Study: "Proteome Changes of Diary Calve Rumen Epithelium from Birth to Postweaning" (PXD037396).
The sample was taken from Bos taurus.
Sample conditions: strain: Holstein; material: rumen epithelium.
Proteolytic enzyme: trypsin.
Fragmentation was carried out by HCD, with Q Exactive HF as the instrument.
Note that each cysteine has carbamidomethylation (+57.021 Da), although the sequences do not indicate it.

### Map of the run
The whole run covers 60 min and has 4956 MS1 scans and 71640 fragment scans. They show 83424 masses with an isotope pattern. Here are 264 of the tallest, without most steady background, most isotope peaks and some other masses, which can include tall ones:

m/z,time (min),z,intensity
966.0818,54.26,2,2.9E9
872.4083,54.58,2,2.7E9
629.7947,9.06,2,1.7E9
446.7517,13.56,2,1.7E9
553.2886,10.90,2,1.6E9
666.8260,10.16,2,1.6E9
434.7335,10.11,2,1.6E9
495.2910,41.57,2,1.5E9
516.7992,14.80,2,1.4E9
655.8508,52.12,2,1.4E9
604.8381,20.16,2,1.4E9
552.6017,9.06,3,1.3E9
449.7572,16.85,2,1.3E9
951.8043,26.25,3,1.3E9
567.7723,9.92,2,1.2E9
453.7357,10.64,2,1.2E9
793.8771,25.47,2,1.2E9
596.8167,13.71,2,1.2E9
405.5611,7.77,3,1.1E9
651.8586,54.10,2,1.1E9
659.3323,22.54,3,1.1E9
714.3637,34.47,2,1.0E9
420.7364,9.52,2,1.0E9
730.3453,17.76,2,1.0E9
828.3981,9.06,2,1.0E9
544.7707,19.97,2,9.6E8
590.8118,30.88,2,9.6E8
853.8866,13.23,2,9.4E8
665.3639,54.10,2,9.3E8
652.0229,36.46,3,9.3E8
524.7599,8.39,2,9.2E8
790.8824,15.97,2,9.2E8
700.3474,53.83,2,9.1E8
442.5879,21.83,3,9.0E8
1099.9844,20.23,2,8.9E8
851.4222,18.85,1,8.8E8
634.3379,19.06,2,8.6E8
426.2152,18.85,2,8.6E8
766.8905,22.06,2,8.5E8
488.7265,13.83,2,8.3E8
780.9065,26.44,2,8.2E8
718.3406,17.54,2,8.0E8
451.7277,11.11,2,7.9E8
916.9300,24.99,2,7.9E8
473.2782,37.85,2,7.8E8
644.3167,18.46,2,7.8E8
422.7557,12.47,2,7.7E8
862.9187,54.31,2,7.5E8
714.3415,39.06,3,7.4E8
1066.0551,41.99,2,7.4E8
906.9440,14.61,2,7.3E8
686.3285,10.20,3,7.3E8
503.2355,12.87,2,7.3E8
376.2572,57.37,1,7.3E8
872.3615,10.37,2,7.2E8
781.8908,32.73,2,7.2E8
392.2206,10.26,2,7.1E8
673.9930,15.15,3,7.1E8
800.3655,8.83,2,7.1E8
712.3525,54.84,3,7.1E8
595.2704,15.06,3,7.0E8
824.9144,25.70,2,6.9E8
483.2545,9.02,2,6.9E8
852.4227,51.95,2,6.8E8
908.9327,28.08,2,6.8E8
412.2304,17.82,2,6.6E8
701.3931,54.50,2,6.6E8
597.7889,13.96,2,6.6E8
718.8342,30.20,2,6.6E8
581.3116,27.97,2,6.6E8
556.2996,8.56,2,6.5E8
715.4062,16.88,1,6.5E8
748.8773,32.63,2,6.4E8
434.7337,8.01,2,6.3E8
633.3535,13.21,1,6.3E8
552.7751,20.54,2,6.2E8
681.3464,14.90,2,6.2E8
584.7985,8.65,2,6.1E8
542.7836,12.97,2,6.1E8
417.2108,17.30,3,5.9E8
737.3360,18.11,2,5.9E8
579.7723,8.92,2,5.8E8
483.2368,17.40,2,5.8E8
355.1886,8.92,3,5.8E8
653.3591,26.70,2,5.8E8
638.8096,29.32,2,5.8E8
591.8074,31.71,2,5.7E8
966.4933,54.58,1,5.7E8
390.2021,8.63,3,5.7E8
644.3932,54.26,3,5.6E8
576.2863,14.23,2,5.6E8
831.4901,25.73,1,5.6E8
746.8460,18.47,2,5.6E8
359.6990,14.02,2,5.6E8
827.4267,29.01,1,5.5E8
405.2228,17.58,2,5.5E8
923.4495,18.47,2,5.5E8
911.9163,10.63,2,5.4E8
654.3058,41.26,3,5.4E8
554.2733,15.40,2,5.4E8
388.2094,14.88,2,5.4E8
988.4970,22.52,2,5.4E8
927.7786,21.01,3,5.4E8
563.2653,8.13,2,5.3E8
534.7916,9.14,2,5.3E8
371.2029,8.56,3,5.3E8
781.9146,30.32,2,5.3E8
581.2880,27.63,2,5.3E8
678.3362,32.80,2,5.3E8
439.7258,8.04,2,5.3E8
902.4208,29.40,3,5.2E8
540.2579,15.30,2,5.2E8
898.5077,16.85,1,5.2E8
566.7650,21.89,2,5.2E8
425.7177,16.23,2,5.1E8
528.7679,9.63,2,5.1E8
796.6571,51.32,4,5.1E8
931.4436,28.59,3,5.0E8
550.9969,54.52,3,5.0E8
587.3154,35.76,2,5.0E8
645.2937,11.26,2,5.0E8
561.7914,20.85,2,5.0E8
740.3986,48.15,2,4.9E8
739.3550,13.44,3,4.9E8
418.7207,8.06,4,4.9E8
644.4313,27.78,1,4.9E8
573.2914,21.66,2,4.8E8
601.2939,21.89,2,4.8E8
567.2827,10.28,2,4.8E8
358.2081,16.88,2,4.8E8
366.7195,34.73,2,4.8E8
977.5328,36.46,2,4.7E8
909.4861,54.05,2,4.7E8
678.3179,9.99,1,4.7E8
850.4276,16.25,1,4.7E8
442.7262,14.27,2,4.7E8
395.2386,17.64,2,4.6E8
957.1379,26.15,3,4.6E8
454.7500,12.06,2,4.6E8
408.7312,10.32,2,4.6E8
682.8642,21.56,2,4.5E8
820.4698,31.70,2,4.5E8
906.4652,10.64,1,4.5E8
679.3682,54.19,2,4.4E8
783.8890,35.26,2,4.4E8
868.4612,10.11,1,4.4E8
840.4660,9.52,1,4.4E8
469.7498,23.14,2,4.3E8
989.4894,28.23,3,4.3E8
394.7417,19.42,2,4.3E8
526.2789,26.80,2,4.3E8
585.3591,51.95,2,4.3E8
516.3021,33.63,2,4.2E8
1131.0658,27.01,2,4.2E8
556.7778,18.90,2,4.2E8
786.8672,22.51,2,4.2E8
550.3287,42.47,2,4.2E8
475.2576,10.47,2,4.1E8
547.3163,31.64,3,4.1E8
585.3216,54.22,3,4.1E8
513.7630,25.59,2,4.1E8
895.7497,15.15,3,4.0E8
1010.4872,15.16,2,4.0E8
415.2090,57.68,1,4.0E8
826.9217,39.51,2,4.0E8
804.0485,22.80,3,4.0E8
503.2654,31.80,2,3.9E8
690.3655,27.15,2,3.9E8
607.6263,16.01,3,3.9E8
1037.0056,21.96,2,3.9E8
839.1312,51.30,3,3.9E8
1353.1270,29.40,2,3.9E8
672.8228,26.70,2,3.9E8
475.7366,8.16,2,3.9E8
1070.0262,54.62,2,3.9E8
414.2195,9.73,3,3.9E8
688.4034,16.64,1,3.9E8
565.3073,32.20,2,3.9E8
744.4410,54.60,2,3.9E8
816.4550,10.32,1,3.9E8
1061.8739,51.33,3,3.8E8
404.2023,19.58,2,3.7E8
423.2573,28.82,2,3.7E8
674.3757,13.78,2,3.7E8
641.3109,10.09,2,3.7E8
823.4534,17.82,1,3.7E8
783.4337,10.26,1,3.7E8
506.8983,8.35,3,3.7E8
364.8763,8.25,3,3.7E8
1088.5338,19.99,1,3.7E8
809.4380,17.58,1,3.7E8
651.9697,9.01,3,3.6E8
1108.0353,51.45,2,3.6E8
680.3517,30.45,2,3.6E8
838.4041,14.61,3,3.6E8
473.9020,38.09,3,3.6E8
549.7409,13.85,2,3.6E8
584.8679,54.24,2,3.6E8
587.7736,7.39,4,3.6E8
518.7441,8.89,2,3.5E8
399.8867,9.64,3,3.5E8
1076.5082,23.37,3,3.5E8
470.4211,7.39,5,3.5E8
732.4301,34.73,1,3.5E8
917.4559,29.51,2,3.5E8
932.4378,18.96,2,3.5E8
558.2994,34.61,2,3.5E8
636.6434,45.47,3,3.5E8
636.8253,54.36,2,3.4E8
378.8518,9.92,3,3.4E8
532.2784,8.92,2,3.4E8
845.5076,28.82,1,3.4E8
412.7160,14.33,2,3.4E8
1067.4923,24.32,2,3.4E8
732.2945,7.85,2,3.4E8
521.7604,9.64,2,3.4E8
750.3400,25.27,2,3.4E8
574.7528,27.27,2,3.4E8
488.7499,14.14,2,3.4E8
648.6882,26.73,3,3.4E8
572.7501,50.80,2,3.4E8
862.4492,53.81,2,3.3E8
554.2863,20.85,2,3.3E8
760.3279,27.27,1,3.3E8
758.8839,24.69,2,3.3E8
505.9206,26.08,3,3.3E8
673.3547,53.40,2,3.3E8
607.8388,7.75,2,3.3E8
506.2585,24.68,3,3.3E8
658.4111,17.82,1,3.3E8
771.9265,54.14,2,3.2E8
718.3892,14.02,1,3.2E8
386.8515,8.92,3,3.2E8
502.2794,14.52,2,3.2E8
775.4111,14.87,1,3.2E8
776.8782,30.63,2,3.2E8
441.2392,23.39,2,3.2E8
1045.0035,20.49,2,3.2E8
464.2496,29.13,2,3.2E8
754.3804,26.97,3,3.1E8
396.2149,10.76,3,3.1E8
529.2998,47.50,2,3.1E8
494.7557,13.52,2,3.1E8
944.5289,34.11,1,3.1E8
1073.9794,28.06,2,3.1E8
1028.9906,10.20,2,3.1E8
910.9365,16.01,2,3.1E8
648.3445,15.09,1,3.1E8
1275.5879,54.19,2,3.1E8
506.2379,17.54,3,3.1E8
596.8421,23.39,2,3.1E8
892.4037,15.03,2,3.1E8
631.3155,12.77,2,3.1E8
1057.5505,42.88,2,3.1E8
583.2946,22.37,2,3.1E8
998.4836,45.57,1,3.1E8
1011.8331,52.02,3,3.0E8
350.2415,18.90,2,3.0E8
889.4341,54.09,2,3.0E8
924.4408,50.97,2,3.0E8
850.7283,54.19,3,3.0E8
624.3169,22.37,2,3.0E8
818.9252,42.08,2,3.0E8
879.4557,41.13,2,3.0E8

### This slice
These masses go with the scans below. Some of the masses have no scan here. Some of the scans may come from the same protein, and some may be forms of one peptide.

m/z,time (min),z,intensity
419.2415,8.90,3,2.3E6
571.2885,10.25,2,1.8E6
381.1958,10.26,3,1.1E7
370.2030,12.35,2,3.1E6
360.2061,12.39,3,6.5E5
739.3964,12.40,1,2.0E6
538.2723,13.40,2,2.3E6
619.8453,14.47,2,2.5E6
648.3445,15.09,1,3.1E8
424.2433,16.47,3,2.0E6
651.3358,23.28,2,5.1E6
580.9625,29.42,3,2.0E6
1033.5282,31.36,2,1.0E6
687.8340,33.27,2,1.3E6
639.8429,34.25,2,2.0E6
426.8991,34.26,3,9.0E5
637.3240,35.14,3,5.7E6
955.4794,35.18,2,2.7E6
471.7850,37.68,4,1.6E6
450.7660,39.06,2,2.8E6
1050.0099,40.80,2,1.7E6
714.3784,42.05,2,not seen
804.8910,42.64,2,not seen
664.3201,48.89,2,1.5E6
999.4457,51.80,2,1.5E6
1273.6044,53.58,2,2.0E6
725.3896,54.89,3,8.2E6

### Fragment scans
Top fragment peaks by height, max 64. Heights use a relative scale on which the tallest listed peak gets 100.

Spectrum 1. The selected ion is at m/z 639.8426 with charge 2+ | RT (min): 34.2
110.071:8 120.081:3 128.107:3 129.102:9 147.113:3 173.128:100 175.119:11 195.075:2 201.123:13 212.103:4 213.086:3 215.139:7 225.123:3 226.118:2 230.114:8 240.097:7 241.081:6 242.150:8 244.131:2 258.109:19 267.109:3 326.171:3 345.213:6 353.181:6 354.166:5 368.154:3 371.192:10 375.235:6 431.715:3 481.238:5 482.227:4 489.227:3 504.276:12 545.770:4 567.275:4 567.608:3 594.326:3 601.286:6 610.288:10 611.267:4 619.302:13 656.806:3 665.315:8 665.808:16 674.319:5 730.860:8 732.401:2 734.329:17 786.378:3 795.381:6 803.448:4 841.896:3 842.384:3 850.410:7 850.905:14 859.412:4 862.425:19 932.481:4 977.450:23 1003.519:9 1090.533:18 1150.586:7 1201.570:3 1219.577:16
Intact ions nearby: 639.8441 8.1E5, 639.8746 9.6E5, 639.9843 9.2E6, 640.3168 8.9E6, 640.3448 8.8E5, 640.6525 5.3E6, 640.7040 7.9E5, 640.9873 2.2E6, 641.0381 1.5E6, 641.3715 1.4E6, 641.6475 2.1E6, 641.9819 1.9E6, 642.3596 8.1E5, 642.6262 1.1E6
Suggested sequence: KFAEAFEAIPR [fairly high]
Source protein: T-complex protein 1 subunit theta (CCT8, Q3ZCI9)
Peak identities: 175.119 -> y1; 1003.519 -> y9; 1150.586 -> y10; 932.481 -> y8; 120.081 -> imm. F; 732.401 -> y6

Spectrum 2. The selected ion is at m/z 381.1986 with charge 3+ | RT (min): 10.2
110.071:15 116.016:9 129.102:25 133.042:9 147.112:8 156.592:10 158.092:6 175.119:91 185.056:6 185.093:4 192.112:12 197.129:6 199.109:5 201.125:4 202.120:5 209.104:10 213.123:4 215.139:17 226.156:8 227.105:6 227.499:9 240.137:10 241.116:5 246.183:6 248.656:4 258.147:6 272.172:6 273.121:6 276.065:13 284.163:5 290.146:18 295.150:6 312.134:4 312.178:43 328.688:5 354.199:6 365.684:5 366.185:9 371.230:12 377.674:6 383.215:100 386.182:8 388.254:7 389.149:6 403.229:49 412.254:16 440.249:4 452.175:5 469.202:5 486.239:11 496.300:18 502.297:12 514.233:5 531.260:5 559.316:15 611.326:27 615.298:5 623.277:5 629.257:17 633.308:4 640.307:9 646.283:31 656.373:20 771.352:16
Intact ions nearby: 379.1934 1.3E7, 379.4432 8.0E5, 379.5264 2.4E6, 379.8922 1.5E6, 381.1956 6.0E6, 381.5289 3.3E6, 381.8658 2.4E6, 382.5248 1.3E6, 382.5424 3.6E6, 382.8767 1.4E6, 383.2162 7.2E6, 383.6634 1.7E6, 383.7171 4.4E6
Suggested sequence: KELCDIAHR [high]
Source protein: Fructose-bisphosphate aldolase (ALDOA, A0ABI0NJ70)
Peak identities: 383.215 -> y3; 175.119 -> y1; 312.178 -> y2; 646.283 -> b5; 611.326 -> y5; 496.300 -> y4; 629.257 -> b5-NH3; 771.352 -> y6; 110.071 -> imm. H; 276.065 -> int CD; 371.230 -> b3; 192.112 -> y3++; 209.104 -> int AH; 156.592 -> y2++; 240.137 -> b2-H2O; 133.042 -> imm. C(cam); 366.185 -> y3-NH3; 386.182 -> y6++; 377.674 -> y6-NH3++; 158.092 -> y1-NH3; 389.149 -> int LCD; 295.150 -> y2-NH3; 258.147 -> b2; 354.199 -> b3-NH3; 514.233 -> b4-NH3; 531.260 -> b4; 241.116 -> b2-NH3; 248.656 -> y4++
Likely also present: NQKDPGVLDR, charge 3, m/z 381.20; its peaks: 290.146 -> y2; 403.229 -> y3; 502.297 -> y4; 559.316 -> y5; 640.307 -> b6; 656.373 -> y6

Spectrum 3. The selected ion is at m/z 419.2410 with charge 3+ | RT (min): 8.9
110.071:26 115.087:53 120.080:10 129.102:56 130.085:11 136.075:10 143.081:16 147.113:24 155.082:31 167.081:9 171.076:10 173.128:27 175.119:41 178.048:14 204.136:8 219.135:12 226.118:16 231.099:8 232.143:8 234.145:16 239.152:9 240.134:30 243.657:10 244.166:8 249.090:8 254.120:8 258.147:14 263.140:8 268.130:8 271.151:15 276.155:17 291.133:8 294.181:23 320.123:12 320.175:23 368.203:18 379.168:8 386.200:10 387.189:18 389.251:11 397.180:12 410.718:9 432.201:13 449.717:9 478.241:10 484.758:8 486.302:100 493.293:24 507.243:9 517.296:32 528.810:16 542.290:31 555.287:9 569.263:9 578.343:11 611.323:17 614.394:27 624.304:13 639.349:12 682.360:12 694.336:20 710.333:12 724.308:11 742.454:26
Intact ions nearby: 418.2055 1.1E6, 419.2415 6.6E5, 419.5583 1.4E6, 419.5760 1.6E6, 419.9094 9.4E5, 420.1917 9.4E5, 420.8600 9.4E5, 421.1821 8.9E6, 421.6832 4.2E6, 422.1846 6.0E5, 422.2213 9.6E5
Suggested sequence: QAAGSVQKPLTR [high]
Source protein: Nucleolar and coiled-body phosphoprotein 1 (NOLC1, A0A3Q1MIW9)
Peak identities: 486.302 -> y4; 175.119 -> y1; 614.394 -> y5; 742.454 -> y6; 493.293 -> y9++; 528.810 -> y10++; 624.304 -> b7-H2O; 397.180 -> b5-H2O; 389.251 -> y3; 243.657 -> y4++

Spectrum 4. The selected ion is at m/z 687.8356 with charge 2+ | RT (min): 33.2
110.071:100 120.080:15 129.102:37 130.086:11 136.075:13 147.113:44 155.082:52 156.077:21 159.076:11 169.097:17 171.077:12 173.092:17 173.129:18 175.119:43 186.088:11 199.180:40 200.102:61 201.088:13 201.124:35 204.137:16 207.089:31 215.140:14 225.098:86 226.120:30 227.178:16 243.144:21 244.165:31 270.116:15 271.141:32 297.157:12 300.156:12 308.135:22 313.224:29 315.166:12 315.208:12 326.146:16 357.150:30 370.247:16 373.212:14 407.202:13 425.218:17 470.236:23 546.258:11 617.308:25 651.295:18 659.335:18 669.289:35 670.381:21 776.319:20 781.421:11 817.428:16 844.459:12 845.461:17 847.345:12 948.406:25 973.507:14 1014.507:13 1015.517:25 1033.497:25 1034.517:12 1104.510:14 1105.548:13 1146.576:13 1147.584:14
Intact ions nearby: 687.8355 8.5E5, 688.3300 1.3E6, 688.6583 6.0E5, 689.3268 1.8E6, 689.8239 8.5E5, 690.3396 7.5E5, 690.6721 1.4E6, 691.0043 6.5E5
Suggested sequence: AGAAASESLFISNH [high]
Source protein: Fructose-bisphosphate aldolase (ALDOA, A0ABI0NJ70)
Peak identities: 110.071 -> imm. H; 200.102 -> b3; 271.141 -> b4; 357.150 -> y3; 1033.497 -> y9; 617.308 -> y5; 470.236 -> y4; 243.144 -> a4; 156.077 -> y1; 817.428 -> y7; 120.080 -> imm. F; 270.116 -> y2; 1105.548 -> b12; 297.157 -> int ISN-H2O; 315.166 -> int ISN

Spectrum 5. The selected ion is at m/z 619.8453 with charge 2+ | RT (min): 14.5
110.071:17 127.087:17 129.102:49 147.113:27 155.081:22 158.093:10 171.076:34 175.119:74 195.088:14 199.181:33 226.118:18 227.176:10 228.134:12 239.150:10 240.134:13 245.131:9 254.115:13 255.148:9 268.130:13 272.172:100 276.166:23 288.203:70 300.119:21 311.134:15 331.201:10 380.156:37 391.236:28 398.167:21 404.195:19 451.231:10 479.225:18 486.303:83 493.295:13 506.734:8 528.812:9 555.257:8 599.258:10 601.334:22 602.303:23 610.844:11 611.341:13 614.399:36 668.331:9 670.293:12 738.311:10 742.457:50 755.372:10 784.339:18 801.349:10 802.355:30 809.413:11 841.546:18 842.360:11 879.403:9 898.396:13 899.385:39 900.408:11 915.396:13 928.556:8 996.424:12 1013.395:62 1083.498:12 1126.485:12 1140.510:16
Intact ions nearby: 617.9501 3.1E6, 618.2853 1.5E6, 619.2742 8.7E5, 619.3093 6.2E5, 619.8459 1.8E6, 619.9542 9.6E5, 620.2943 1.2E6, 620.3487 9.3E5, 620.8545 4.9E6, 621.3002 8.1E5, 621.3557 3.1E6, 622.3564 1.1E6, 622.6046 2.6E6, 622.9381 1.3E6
Relative to scan 3, this peptide measures about 17.03 Da lighter. Recurring here: scan 3's y1, y4, y5, y6, y9++ and y10++.
Suggested sequence: [Gln->pyro-Glu]-QAAGSVQKPLTR [high]
Source protein: Nucleolar and coiled-body phosphoprotein 1 (NOLC1, A0A3Q1MIW9)
Peak identities: 486.303 -> y4; 175.119 -> y1; 742.457 -> y6; 380.156 -> b5-H2O; 614.399 -> y5; 276.166 -> y2; 155.081 -> a2; 398.167 -> b5; 479.225 -> b6-H2O; 226.118 -> a3; 311.134 -> b4; 254.115 -> b3; 493.295 -> y9++; 611.341 -> prec-H2O++ iso1; 610.844 -> prec-H2O++; 158.093 -> y1-NH3; 528.812 -> y10++; 928.556 -> y8

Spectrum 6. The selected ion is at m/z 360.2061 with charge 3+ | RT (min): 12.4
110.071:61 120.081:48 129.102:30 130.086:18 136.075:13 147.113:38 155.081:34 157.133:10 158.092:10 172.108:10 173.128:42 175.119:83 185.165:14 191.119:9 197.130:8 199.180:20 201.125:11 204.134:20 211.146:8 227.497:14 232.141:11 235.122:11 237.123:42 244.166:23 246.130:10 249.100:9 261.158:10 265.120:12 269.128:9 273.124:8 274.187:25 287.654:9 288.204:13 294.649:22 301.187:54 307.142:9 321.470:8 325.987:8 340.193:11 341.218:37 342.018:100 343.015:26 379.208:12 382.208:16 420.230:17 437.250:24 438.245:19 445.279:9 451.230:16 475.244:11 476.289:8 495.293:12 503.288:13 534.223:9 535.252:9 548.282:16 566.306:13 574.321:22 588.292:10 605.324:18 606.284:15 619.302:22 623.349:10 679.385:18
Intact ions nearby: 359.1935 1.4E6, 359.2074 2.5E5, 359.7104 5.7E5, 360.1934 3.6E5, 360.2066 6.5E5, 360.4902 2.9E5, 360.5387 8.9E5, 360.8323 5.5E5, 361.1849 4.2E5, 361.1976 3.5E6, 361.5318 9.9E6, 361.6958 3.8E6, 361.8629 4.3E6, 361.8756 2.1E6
Suggested sequence: QASLLQHPGK [high]
Source protein: Nucleolar and coiled-body phosphoprotein 1 (NOLC1, A0A3Q1MIW9)
Peak identities: 110.071 -> imm. H; 301.187 -> y3; 147.113 -> y1; 129.102 -> y1-H2O; 204.134 -> y2; 438.245 -> y4; 679.385 -> y6; 130.086 -> y1-NH3; 382.208 -> b4-H2O; 566.306 -> y5; 495.293 -> b5-H2O; 379.208 -> int LQH; 340.193 -> y6++; 623.349 -> b6-H2O; 172.108 -> a2; 269.128 -> b3-H2O

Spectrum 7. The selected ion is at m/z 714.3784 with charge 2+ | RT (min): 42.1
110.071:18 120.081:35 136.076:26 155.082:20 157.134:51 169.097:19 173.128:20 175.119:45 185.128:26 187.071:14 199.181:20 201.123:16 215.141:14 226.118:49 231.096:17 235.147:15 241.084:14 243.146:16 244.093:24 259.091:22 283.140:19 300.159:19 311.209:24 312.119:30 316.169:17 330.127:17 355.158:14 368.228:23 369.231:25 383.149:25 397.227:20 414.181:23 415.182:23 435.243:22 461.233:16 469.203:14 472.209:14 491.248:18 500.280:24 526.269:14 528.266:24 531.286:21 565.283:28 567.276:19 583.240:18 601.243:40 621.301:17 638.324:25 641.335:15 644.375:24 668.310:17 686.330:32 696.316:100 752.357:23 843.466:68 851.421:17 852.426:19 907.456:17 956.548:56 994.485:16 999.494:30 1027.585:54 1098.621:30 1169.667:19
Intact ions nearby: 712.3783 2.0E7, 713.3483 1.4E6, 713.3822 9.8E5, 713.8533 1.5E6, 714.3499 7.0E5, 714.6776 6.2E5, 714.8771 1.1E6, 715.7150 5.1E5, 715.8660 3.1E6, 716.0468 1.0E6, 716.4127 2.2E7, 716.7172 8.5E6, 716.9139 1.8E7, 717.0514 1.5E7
Suggested sequence: EEAAALQALQLDR [high]
Source protein: Spliceosome associated factor 3, U4/U6 recycling protein (SART3, A0ABI0NTJ2)
Peak identities: 696.316 -> b7-NH3; 843.466 -> y7; 956.548 -> y8; 1027.585 -> y9; 175.119 -> y1; 312.119 -> b3-H2O; 1098.621 -> y10; 644.375 -> y5; 259.091 -> b2; 531.286 -> y4; 567.276 -> b6-H2O; 1169.667 -> y11; 330.127 -> b3; 231.096 -> a2; 641.335 -> y12-NH3++; 241.084 -> b2-H2O

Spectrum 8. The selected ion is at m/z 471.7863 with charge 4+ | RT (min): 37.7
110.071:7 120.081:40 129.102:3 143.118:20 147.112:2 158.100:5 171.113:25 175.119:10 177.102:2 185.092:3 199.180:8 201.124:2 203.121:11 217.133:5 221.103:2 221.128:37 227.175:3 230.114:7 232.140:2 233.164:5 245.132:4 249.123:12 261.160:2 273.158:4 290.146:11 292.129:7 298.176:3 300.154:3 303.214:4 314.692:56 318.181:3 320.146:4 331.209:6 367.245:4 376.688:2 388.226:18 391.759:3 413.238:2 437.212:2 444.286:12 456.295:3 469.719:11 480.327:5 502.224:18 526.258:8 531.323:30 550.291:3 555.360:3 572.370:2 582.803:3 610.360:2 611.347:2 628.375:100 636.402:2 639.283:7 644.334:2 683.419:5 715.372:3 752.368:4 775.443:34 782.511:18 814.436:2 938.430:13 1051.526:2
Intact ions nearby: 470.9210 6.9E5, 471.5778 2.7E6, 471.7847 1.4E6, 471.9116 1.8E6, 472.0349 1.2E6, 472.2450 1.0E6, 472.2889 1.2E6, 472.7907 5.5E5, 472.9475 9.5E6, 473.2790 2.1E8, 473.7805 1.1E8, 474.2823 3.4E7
Suggested sequence: RPLILQLVHVAPEDKR [fairly high]
Source protein: Dynamin-1-like protein (DNM1L, Q2KIA5)
Peak identities: 175.119 -> y1; 110.071 -> imm. H; 480.327 -> b4; 367.245 -> b3; 303.214 -> y2; 715.372 -> y6; 814.436 -> y7; 644.334 -> y5
Likely also present: TFIIGELHPDDR, charge 3, m/z 471.58; its peaks: 249.123 -> b2; 290.146 -> y2; 502.224 -> y4; 639.283 -> y5; 752.368 -> y6; 938.430 -> y8

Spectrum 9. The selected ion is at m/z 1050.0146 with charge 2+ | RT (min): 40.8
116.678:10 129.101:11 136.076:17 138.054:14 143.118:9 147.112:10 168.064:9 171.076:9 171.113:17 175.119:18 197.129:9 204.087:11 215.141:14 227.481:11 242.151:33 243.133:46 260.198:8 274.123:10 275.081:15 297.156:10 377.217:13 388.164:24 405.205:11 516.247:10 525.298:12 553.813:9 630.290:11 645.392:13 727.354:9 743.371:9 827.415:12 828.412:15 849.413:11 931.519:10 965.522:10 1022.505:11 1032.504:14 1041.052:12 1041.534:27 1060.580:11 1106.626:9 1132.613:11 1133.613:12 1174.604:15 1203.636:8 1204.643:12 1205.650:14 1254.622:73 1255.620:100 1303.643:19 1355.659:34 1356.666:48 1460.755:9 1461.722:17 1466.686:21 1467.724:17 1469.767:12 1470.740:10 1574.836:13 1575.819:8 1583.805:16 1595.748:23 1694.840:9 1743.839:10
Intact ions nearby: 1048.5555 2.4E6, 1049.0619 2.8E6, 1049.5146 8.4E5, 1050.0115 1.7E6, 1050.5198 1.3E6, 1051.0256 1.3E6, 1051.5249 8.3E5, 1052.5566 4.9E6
Suggested sequence: GLAYVEYENESQASQAVLK [high]
Source protein: Spliceosome associated factor 3, U4/U6 recycling protein (SART3, A0ABI0NTJ2)
Peak identities: 242.151 -> b3; 1595.748 -> y14; 1466.686 -> y13; 1303.643 -> y12; 136.076 -> imm. Y; 171.113 -> b2; 1174.604 -> y11; 645.392 -> y6; 129.101 -> y1-H2O; 147.112 -> y1; 931.519 -> y9; 1694.840 -> y15; 143.118 -> a2; 260.198 -> y2
Likely also present: LEICNLTPDTLTSDSYKK, charge 2, m/z 1049.51; its peaks: 243.133 -> b2; 516.247 -> b4; 630.290 -> b5; 743.371 -> b6; 828.412 -> y7; 1254.622 -> y11; 1355.659 -> y12

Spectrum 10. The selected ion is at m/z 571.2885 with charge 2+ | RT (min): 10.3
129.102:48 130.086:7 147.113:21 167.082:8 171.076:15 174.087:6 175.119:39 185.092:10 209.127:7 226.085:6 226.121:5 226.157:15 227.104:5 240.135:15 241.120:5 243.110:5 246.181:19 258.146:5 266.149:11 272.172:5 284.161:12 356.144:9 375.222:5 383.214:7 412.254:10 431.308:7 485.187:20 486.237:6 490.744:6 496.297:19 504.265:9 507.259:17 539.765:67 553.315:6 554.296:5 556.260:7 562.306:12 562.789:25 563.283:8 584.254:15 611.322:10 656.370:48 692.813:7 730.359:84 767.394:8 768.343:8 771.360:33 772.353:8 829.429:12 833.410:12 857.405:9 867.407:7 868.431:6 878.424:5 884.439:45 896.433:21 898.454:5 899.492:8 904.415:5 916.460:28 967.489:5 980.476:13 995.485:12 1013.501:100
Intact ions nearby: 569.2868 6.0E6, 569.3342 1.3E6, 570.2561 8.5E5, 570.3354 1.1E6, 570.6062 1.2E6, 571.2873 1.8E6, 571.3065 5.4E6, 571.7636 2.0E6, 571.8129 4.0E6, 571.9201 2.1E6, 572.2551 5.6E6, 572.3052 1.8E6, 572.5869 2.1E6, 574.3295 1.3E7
Same neutral mass as scan 2, at another charge and at about the same time. Shared peaks include scan 2's b2, y1, y3, y4, y5 and y6.
Suggested sequence: KELCDIAHR [high]
Source protein: Fructose-bisphosphate aldolase (ALDOA, A0ABI0NJ70)
Peak identities: 1013.501 -> y8; 884.439 -> y7; 175.119 -> y1; 771.360 -> y6; 562.789 -> prec-NH3++; 496.297 -> y4; 240.135 -> b2-H2O; 995.485 -> y8-H2O; 611.322 -> y5; 867.407 -> y7-NH3; 383.214 -> y3; 258.146 -> b2; 241.120 -> b2-NH3

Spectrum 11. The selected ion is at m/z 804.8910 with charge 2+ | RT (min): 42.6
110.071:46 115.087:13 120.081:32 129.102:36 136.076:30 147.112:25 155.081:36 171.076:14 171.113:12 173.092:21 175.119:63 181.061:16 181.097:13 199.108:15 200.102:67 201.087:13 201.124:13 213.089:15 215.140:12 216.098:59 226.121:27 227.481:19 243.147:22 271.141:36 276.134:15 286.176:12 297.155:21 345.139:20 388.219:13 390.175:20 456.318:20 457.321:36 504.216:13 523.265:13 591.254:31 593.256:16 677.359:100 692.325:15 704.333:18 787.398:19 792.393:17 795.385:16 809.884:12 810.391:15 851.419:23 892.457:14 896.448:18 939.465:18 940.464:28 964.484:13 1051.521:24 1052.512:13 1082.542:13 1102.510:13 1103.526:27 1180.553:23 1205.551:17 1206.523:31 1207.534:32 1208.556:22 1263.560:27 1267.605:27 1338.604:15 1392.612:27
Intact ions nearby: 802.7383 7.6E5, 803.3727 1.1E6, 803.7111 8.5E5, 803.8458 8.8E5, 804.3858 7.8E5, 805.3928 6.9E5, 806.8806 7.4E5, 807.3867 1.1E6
Compared with scan 4, this peptide measures about 234.11 Da heavier. Recurring here: scan 4's b3 and b4. Shifted by that mass: that scan's y2 to 504.216 (y4 here), y3 to 591.254 (y5 here), y4 to 704.333 (y6 here), y5 to 851.419 (y7 here), y7 to 1051.521 (y9 here).
Suggested sequence: AGAAASESLFISNHAY [high]
Source protein: Fructose-bisphosphate aldolase (ALDOA, A0ABI0NJ70)
Peak identities: 200.102 -> b3; 110.071 -> imm. H; 271.141 -> b4; 120.081 -> imm. F; 591.254 -> y5; 136.076 -> imm. Y; 1267.605 -> y11; 1051.521 -> y9; 1180.553 -> y10; 851.419 -> y7; 390.175 -> y3; 704.333 -> y6; 504.216 -> y4; 964.484 -> y8

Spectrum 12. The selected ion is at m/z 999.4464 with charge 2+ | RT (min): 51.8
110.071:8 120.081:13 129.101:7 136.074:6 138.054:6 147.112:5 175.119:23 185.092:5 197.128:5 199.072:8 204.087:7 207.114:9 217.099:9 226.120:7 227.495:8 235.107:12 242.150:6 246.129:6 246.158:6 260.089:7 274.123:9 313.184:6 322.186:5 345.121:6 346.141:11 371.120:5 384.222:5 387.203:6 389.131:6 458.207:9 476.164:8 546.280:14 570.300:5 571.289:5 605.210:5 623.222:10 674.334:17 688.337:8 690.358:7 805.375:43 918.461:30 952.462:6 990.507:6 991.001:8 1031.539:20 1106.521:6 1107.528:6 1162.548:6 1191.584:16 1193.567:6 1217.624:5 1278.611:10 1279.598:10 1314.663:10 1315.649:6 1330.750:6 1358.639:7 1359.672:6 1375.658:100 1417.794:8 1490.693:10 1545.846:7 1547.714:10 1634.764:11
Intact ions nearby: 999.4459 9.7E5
Suggested sequence: FSESGDPSCLIMQNWAR [high]
Source protein: Spliceosome associated factor 3, U4/U6 recycling protein (SART3, A0ABI0NTJ2)
Peak identities: 1375.658 -> y11; 805.375 -> y6; 918.461 -> y7; 175.119 -> y1; 1031.539 -> y8; 674.334 -> y5; 1191.584 -> y9; 546.280 -> y4; 120.081 -> imm. F; 235.107 -> b2; 346.141 -> b3-H2O; 1634.764 -> y14; 1278.611 -> y10; 1490.693 -> y12; 623.222 -> b6; 1547.714 -> y13; 217.099 -> b2-H2O; 274.123 -> int CL; 207.114 -> a2; 458.207 -> int PSCL; 688.337 -> y11++; 260.089 -> int SGD; 1358.639 -> y11-NH3; 246.129 -> int CL-CO; 345.121 -> int PSC; 246.158 -> y2; 389.131 -> int ESGD; 185.092 -> int PS; 571.289 -> int PSCLI; 605.210 -> b6-H2O

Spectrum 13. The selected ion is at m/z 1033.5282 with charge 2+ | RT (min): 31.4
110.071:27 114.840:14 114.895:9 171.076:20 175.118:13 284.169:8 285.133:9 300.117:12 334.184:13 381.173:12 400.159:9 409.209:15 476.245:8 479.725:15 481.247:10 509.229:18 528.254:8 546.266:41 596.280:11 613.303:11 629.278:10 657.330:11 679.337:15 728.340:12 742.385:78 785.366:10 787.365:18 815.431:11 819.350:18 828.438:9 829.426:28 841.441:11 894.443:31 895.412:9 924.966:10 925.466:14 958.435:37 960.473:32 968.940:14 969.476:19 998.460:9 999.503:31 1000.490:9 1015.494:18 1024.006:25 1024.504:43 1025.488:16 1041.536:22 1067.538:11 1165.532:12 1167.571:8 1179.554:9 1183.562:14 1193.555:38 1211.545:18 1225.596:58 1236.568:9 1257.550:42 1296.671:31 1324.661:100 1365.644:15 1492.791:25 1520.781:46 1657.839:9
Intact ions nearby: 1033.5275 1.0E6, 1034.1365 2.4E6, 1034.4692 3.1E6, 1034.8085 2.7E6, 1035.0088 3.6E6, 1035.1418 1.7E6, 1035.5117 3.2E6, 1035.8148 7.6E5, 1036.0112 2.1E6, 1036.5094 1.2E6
Suggested sequence: RVVIACEGNPEVPVHFDK [fairly high]
Source protein: Ribonuclease 4 (RNASE4, P15467)
Peak identities: 1324.661 -> b12; 742.385 -> y6; 1225.596 -> b11; 1520.781 -> b14; 546.266 -> y4; 960.473 -> b17++; 999.503 -> b9; 1296.671 -> a12; 894.443 -> b16-NH3++; 829.426 -> b15++; 110.071 -> imm. H; 1492.791 -> a14; 409.209 -> y3; 334.184 -> int PVH; 596.280 -> int PVHFD; 1067.538 -> y9; 613.303 -> b11++; 400.159 -> int HFD; 828.438 -> b7; 1657.839 -> b15; 285.133 -> int HF; 528.254 -> y4-H2O

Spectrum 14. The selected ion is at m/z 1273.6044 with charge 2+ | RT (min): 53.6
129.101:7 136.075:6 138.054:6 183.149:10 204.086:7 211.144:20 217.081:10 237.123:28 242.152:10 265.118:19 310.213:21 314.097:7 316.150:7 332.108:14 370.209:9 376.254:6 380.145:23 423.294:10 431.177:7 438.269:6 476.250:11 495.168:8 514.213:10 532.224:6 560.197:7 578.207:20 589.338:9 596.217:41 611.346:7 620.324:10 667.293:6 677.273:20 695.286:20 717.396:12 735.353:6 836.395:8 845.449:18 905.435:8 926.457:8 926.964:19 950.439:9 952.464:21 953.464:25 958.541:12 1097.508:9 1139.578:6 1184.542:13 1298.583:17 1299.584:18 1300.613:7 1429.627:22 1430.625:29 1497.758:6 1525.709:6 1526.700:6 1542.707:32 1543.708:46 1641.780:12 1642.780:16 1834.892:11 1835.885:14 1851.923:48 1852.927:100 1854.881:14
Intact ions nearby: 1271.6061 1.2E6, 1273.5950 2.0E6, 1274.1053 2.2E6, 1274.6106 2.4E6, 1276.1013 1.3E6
Suggested sequence: TYDTDVPLVLMNSFNTDEDTKK [high]
Source protein: UTP--glucose-1-phosphate uridylyltransferase (UGP2, Q07130)
Peak identities: 1852.927 -> y16 iso1; 1851.923 -> y16; 1543.708 -> y13 iso1; 596.217 -> b5; 1542.707 -> y13; 1430.625 -> y12 iso1; 237.123 -> a2; 380.145 -> b3; 1429.627 -> y12; 310.213 -> int VPL; 677.273 -> b6-H2O; 578.207 -> b5-H2O; 211.144 -> int PL; 695.286 -> b6; 265.118 -> b2; 1299.584 -> y11 iso1; 1298.583 -> y11; 1642.780 -> y14 iso1; 332.108 -> int DTD; 1835.885 -> y16-NH3 iso1; 1184.542 -> y10; 1641.780 -> y14; 1834.892 -> y16-NH3; 183.149 -> int PL-CO; 620.324 -> y5; 423.294 -> int PLVL; 217.081 -> int DT; 1097.508 -> y9; 950.439 -> y8; 836.395 -> y7; 926.457 -> y16++; 495.168 -> int YDTD; 905.435 -> b8; 314.097 -> int DTD-H2O; 316.150 -> int TDV; 129.101 -> y1-H2O; 431.177 -> int DTDV; 136.075 -> imm. Y; 735.353 -> y6; 667.293 -> a6; 376.254 -> y3

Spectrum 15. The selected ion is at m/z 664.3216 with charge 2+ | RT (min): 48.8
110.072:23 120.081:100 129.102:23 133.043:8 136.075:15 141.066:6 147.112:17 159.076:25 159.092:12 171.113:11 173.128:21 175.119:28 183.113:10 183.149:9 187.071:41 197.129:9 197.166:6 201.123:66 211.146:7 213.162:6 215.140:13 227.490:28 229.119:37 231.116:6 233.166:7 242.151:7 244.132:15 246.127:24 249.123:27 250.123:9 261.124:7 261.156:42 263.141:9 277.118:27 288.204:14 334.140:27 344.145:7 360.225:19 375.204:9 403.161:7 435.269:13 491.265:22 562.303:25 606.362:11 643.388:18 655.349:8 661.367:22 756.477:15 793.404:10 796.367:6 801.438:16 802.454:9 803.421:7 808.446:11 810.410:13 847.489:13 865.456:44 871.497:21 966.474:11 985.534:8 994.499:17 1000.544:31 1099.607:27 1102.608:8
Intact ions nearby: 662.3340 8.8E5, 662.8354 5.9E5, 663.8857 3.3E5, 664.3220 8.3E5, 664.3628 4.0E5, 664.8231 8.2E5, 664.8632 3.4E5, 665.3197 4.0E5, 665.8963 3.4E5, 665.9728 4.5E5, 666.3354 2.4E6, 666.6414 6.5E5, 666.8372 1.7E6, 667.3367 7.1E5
Suggested sequence: GEFEGFVAMVNK [high]
Source protein: Dipeptidyl peptidase 3 (DPP3, A0AAA9T7D8)
Peak identities: 120.081 -> imm. F; 865.456 -> y8; 261.156 -> y2; 187.071 -> b2; 334.140 -> b3; 562.303 -> y5; 159.076 -> a2; 129.102 -> y1-H2O; 491.265 -> y4; 661.367 -> y6; 360.225 -> y3; 994.499 -> y9; 147.112 -> y1; 244.132 -> y2-NH3; 808.446 -> y7; 375.204 -> int GFVA
Likely also present: EVVEDINQLLR, charge 2, m/z 664.36; its peaks: 175.119 -> y1; 229.119 -> b2; 288.204 -> y2; 643.388 -> y5; 756.477 -> y6; 871.497 -> y7; 1000.544 -> y8; 1099.607 -> y9

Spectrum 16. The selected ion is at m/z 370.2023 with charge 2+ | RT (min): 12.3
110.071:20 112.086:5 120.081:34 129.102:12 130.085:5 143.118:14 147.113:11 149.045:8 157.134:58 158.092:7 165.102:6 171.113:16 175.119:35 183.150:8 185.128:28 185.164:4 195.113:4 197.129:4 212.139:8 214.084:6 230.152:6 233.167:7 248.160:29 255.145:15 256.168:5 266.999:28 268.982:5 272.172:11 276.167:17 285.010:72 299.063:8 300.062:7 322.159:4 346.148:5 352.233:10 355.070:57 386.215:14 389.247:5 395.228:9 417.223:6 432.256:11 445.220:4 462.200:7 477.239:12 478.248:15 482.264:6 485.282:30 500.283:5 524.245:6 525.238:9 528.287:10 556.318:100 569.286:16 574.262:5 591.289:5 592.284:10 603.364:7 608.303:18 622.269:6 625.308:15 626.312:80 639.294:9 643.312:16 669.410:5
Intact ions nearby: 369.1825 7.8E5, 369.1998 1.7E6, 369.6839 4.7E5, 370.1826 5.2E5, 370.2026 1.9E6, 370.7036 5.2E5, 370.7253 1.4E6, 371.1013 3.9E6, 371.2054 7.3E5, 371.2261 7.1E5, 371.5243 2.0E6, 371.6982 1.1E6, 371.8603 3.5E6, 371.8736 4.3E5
Suggested sequence: LGSSFTK [high]
Source protein: UTP--glucose-1-phosphate uridylyltransferase (UGP2, Q07130)
Peak identities: 626.312 -> y6; 120.081 -> imm. F; 248.160 -> y2; 608.303 -> y6-H2O; 569.286 -> y5; 171.113 -> b2; 143.118 -> a2; 129.102 -> y1-H2O; 147.113 -> y1; 395.228 -> y3; 482.264 -> y4; 230.152 -> a3; 130.085 -> y1-NH3

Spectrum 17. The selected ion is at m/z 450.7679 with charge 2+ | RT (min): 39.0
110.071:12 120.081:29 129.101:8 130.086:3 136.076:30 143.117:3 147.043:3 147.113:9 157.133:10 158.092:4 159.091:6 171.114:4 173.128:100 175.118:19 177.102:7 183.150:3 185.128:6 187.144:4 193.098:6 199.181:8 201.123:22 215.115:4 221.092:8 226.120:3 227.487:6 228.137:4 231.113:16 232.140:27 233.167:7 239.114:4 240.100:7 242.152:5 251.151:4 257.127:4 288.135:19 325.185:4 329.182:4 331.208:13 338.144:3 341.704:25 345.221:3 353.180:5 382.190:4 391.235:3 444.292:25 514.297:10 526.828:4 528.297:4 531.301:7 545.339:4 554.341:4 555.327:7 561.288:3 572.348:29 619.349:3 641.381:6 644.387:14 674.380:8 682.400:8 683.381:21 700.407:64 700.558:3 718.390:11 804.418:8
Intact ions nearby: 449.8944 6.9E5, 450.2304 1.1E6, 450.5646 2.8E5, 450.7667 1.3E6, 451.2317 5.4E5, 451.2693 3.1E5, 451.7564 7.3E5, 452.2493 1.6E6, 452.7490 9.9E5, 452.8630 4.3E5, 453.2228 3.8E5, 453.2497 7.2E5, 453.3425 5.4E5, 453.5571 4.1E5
Suggested sequence: TVQRPTAK [fairly high]
Source protein: Testis-specific H1 histone (H1-7, A0A3Q1M3C8)
Peak identities: 173.128 -> a2; 700.407 -> y6; 572.348 -> y5; 341.704 -> y6-H2O++; 201.123 -> b2; 683.381 -> b6; 147.113 -> y1; 682.400 -> y6-H2O; 129.101 -> y1-H2O; 555.327 -> y5-NH3; 554.341 -> y5-H2O; 329.182 -> b3; 391.235 -> y7-H2O++; 130.086 -> y1-NH3

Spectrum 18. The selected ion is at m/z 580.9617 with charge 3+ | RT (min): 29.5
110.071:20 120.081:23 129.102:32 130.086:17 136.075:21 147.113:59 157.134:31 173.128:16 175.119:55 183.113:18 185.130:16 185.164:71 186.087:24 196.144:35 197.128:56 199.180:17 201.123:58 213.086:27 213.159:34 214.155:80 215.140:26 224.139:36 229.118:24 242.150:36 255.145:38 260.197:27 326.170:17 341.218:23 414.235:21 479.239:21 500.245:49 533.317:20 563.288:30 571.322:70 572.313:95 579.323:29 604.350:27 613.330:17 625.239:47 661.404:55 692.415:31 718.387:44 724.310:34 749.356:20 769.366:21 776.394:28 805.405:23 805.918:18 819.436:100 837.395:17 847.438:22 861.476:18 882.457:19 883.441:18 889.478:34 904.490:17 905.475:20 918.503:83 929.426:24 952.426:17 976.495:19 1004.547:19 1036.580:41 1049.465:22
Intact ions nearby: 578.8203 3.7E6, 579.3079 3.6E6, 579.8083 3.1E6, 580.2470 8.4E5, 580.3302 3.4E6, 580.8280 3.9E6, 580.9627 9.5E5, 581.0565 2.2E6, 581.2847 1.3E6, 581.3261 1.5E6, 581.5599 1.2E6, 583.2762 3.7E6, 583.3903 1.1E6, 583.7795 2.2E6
Suggested sequence: KAHEILPDLVCCSAK [high]
Source protein: T-complex protein 1 subunit theta (CCT8, Q3ZCI9)
Peak identities: 147.113 -> y1; 201.123 -> y2-NH3; 625.239 -> y5; 724.310 -> y6; 129.102 -> y1-H2O; 692.415 -> b6; 579.323 -> b5; 1049.465 -> y9; 110.071 -> imm. H; 183.113 -> b2-NH3; 837.395 -> y7; 952.426 -> y8; 904.490 -> b8; 130.086 -> y1-NH3
Likely also present: REVDLYLPR, charge 2, m/z 580.82; its peaks: 175.119 -> y1; 500.245 -> b4; 613.330 -> b5; 661.404 -> y5; 776.394 -> b6; 889.478 -> b7

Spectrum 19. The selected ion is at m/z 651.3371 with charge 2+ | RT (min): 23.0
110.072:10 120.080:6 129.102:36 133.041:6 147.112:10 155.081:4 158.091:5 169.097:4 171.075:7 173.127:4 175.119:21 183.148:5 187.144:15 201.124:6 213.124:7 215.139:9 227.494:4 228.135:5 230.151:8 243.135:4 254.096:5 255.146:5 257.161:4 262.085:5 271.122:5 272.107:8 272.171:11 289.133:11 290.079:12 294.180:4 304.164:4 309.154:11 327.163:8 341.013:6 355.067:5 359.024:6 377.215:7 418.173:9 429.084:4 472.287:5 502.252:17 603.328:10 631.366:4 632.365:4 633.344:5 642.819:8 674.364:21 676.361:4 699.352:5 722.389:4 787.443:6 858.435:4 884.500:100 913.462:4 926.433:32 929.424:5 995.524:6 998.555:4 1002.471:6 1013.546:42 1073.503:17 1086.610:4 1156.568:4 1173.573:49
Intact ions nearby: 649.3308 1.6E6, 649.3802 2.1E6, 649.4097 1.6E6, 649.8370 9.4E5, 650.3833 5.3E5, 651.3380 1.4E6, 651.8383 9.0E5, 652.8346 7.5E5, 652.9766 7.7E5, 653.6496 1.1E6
Suggested sequence: KCEPIAMTVPR [high]
Source protein: Coronin-1A (CORO1A, Q92176)
Peak identities: 884.500 -> y8; 1173.573 -> y10; 1013.546 -> y9; 175.119 -> y1; 674.364 -> y6; 290.079 -> int CE; 272.171 -> y2; 289.133 -> b2; 603.328 -> y5; 418.173 -> b3; 272.107 -> b2-NH3; 642.819 -> prec-NH3++; 133.041 -> imm. C(cam); 787.443 -> y7; 995.524 -> y9-H2O; 201.124 -> int TV; 699.352 -> b6; 472.287 -> y4; 255.146 -> y2-NH3; 262.085 -> int CE-CO; 271.122 -> b2-H2O; 158.091 -> y1-NH3; 173.127 -> int TV-CO

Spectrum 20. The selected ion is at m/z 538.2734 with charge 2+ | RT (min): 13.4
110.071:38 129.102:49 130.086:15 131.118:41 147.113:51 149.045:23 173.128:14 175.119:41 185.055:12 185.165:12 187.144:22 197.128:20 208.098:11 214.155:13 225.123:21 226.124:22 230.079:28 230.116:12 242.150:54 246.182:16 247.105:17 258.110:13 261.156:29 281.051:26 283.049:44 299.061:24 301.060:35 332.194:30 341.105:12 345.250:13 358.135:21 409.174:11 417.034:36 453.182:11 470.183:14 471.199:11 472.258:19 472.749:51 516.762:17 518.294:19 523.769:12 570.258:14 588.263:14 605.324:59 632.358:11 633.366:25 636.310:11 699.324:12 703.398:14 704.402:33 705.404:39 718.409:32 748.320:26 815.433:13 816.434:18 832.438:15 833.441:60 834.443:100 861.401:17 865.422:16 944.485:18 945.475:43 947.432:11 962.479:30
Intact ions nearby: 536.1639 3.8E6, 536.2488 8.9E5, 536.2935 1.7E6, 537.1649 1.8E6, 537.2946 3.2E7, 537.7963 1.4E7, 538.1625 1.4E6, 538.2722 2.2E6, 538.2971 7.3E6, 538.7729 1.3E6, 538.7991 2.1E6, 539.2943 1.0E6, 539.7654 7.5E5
Suggested sequence: DNQLSSVANK [high]
Source protein: Nucleolar and coiled-body phosphoprotein 1 (NOLC1, A0A3Q1MIW9)
Peak identities: 605.324 -> y6; 147.113 -> y1; 129.102 -> y1-H2O; 718.409 -> y7; 332.194 -> y3; 261.156 -> y2; 230.079 -> b2; 358.135 -> b3; 518.294 -> y5; 130.086 -> y1-NH3; 341.105 -> b3-NH3
Likely also present: IQEAGTEVVK, charge 2, m/z 537.29; its peaks: 242.150 -> b2; 246.182 -> y2; 345.250 -> y3; 632.358 -> y6; 703.398 -> y7; 832.438 -> y8

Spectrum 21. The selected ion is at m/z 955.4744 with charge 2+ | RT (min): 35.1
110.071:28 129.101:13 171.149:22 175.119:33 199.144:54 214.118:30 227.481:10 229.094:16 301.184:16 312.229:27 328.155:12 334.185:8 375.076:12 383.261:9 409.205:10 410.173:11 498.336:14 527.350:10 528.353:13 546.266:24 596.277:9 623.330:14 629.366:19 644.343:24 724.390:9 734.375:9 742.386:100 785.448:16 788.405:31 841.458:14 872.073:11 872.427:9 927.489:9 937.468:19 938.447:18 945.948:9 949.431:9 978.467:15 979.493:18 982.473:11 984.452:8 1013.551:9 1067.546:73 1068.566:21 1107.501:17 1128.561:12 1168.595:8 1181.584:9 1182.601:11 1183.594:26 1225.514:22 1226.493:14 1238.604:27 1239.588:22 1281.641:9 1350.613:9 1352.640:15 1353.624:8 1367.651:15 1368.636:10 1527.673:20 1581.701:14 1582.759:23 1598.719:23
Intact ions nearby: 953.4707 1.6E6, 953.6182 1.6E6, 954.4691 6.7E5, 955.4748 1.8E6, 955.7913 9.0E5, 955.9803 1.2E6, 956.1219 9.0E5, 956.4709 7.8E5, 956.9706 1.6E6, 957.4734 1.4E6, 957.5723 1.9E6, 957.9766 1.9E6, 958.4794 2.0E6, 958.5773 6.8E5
Compared with scan 13, this peptide measures about 156.11 Da lighter. Shared peaks include scan 13's y3, y4, y6 and y9.
Suggested sequence: VVIACEGNPEVPVHFDK [high]
Source protein: Ribonuclease 4 (RNASE4, P15467)
Peak identities: 742.386 -> y6; 1067.546 -> y9; 199.144 -> b2; 110.071 -> imm. H; 1238.604 -> y11; 312.229 -> b3; 546.266 -> y4; 1598.719 -> y14; 171.149 -> a2; 1527.673 -> y13; 1367.651 -> y12; 841.458 -> y7; 1581.701 -> y14-NH3; 129.101 -> y1-H2O; 409.205 -> y3; 596.277 -> int PVHFD; 383.261 -> b4; 1181.584 -> y10; 1350.613 -> y12-NH3; 334.185 -> int PVH

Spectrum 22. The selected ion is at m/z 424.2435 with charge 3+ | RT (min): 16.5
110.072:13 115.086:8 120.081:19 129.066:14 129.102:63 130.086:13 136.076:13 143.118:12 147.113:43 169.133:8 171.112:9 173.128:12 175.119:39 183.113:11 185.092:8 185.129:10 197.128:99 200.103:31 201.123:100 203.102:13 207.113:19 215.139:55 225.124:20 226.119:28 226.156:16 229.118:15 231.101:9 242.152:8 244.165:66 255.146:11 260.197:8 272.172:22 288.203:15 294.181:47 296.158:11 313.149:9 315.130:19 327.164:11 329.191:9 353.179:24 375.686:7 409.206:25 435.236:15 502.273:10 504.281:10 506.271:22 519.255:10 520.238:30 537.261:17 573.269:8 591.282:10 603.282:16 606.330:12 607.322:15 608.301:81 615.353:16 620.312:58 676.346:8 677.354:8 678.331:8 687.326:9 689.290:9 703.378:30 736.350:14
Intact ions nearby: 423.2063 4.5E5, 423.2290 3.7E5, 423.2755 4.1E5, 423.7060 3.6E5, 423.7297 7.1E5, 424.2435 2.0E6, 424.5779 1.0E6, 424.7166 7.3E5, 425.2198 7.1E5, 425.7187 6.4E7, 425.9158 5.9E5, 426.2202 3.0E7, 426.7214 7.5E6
Suggested sequence: IKPQTPNTFPK [fairly high]
Source protein: Nucleolar and coiled-body phosphoprotein 1 (NOLC1, A0A3Q1MIW9)
Peak identities: 244.165 -> y2; 129.102 -> y1-H2O; 147.113 -> y1; 703.378 -> y6; 506.271 -> y9-H2O++; 120.081 -> imm. F; 226.156 -> y2-H2O; 130.086 -> y1-NH3; 606.330 -> y5

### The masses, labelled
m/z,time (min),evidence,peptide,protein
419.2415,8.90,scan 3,QAAGSVQKPLTR,NOLC1
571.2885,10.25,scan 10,KELCDIAHR,ALDOA
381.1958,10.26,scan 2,KELCDIAHR,ALDOA
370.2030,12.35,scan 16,LGSSFTK,UGP2
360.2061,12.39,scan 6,QASLLQHPGK,NOLC1
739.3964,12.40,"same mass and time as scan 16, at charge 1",LGSSFTK,UGP2
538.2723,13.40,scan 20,DNQLSSVANK,NOLC1
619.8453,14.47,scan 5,[Gln->pyro-Glu]-QAAGSVQKPLTR,NOLC1
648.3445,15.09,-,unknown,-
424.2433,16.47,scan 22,IKPQTPNTFPK,NOLC1
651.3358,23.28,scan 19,KCEPIAMTVPR,CORO1A
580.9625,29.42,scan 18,KAHEILPDLVCCSAK,CCT8
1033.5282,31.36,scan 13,RVVIACEGNPEVPVHFDK,RNASE4
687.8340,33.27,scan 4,AGAAASESLFISNH,ALDOA
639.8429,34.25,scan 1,KFAEAFEAIPR,CCT8
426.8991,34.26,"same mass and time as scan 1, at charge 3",KFAEAFEAIPR,CCT8
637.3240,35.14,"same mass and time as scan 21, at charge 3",VVIACEGNPEVPVHFDK,RNASE4
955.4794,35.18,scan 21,VVIACEGNPEVPVHFDK,RNASE4
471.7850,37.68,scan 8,RPLILQLVHVAPEDKR,DNM1L
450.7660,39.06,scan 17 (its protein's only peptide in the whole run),TVQRPTAK,H1-7 (rests on one peptide)
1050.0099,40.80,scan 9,GLAYVEYENESQASQAVLK,SART3
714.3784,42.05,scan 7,EEAAALQALQLDR,SART3
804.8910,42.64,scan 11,AGAAASESLFISNHAY,ALDOA
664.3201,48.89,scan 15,GEFEGFVAMVNK,DPP3
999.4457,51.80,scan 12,FSESGDPSCLIMQNWAR,SART3
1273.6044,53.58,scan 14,TYDTDVPLVLMNSFNTDEDTKK,UGP2
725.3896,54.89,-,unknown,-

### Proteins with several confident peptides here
- Scans 1 and 18: 2 peptides of T-complex protein 1 subunit theta (CCT8, Q3ZCI9). These scans cover residues 138-152 and 440-450 of its 548 residues.
- Scans 2, 4, 10 and 11: 3 peptides of Fructose-bisphosphate aldolase (ALDOA, A0ABI0NJ70). These scans cover residues 95-103 and 430-445 of its 445 residues.
- Scans 3, 5, 6, 20 and 22: 4 peptides of Nucleolar and coiled-body phosphoprotein 1 (NOLC1, A0A3Q1MIW9). These scans cover residues 87-96, 170-179, 473-484 and 667-677 of its 763 residues.
- Scans 7, 9 and 12: 3 peptides of Spliceosome associated factor 3, U4/U6 recycling protein (SART3, A0ABI0NTJ2). These scans cover residues 464-480, 755-767 and 842-860 of its 965 residues.
- Scans 13 and 21: 2 peptides of Ribonuclease 4 (RNASE4, P15467). These scans cover residues 130-147 of its 147 residues.
- Scans 14 and 16: 2 peptides of UTP--glucose-1-phosphate uridylyltransferase (UGP2, Q07130). These scans cover residues 152-173 and 432-438 of its 508 residues.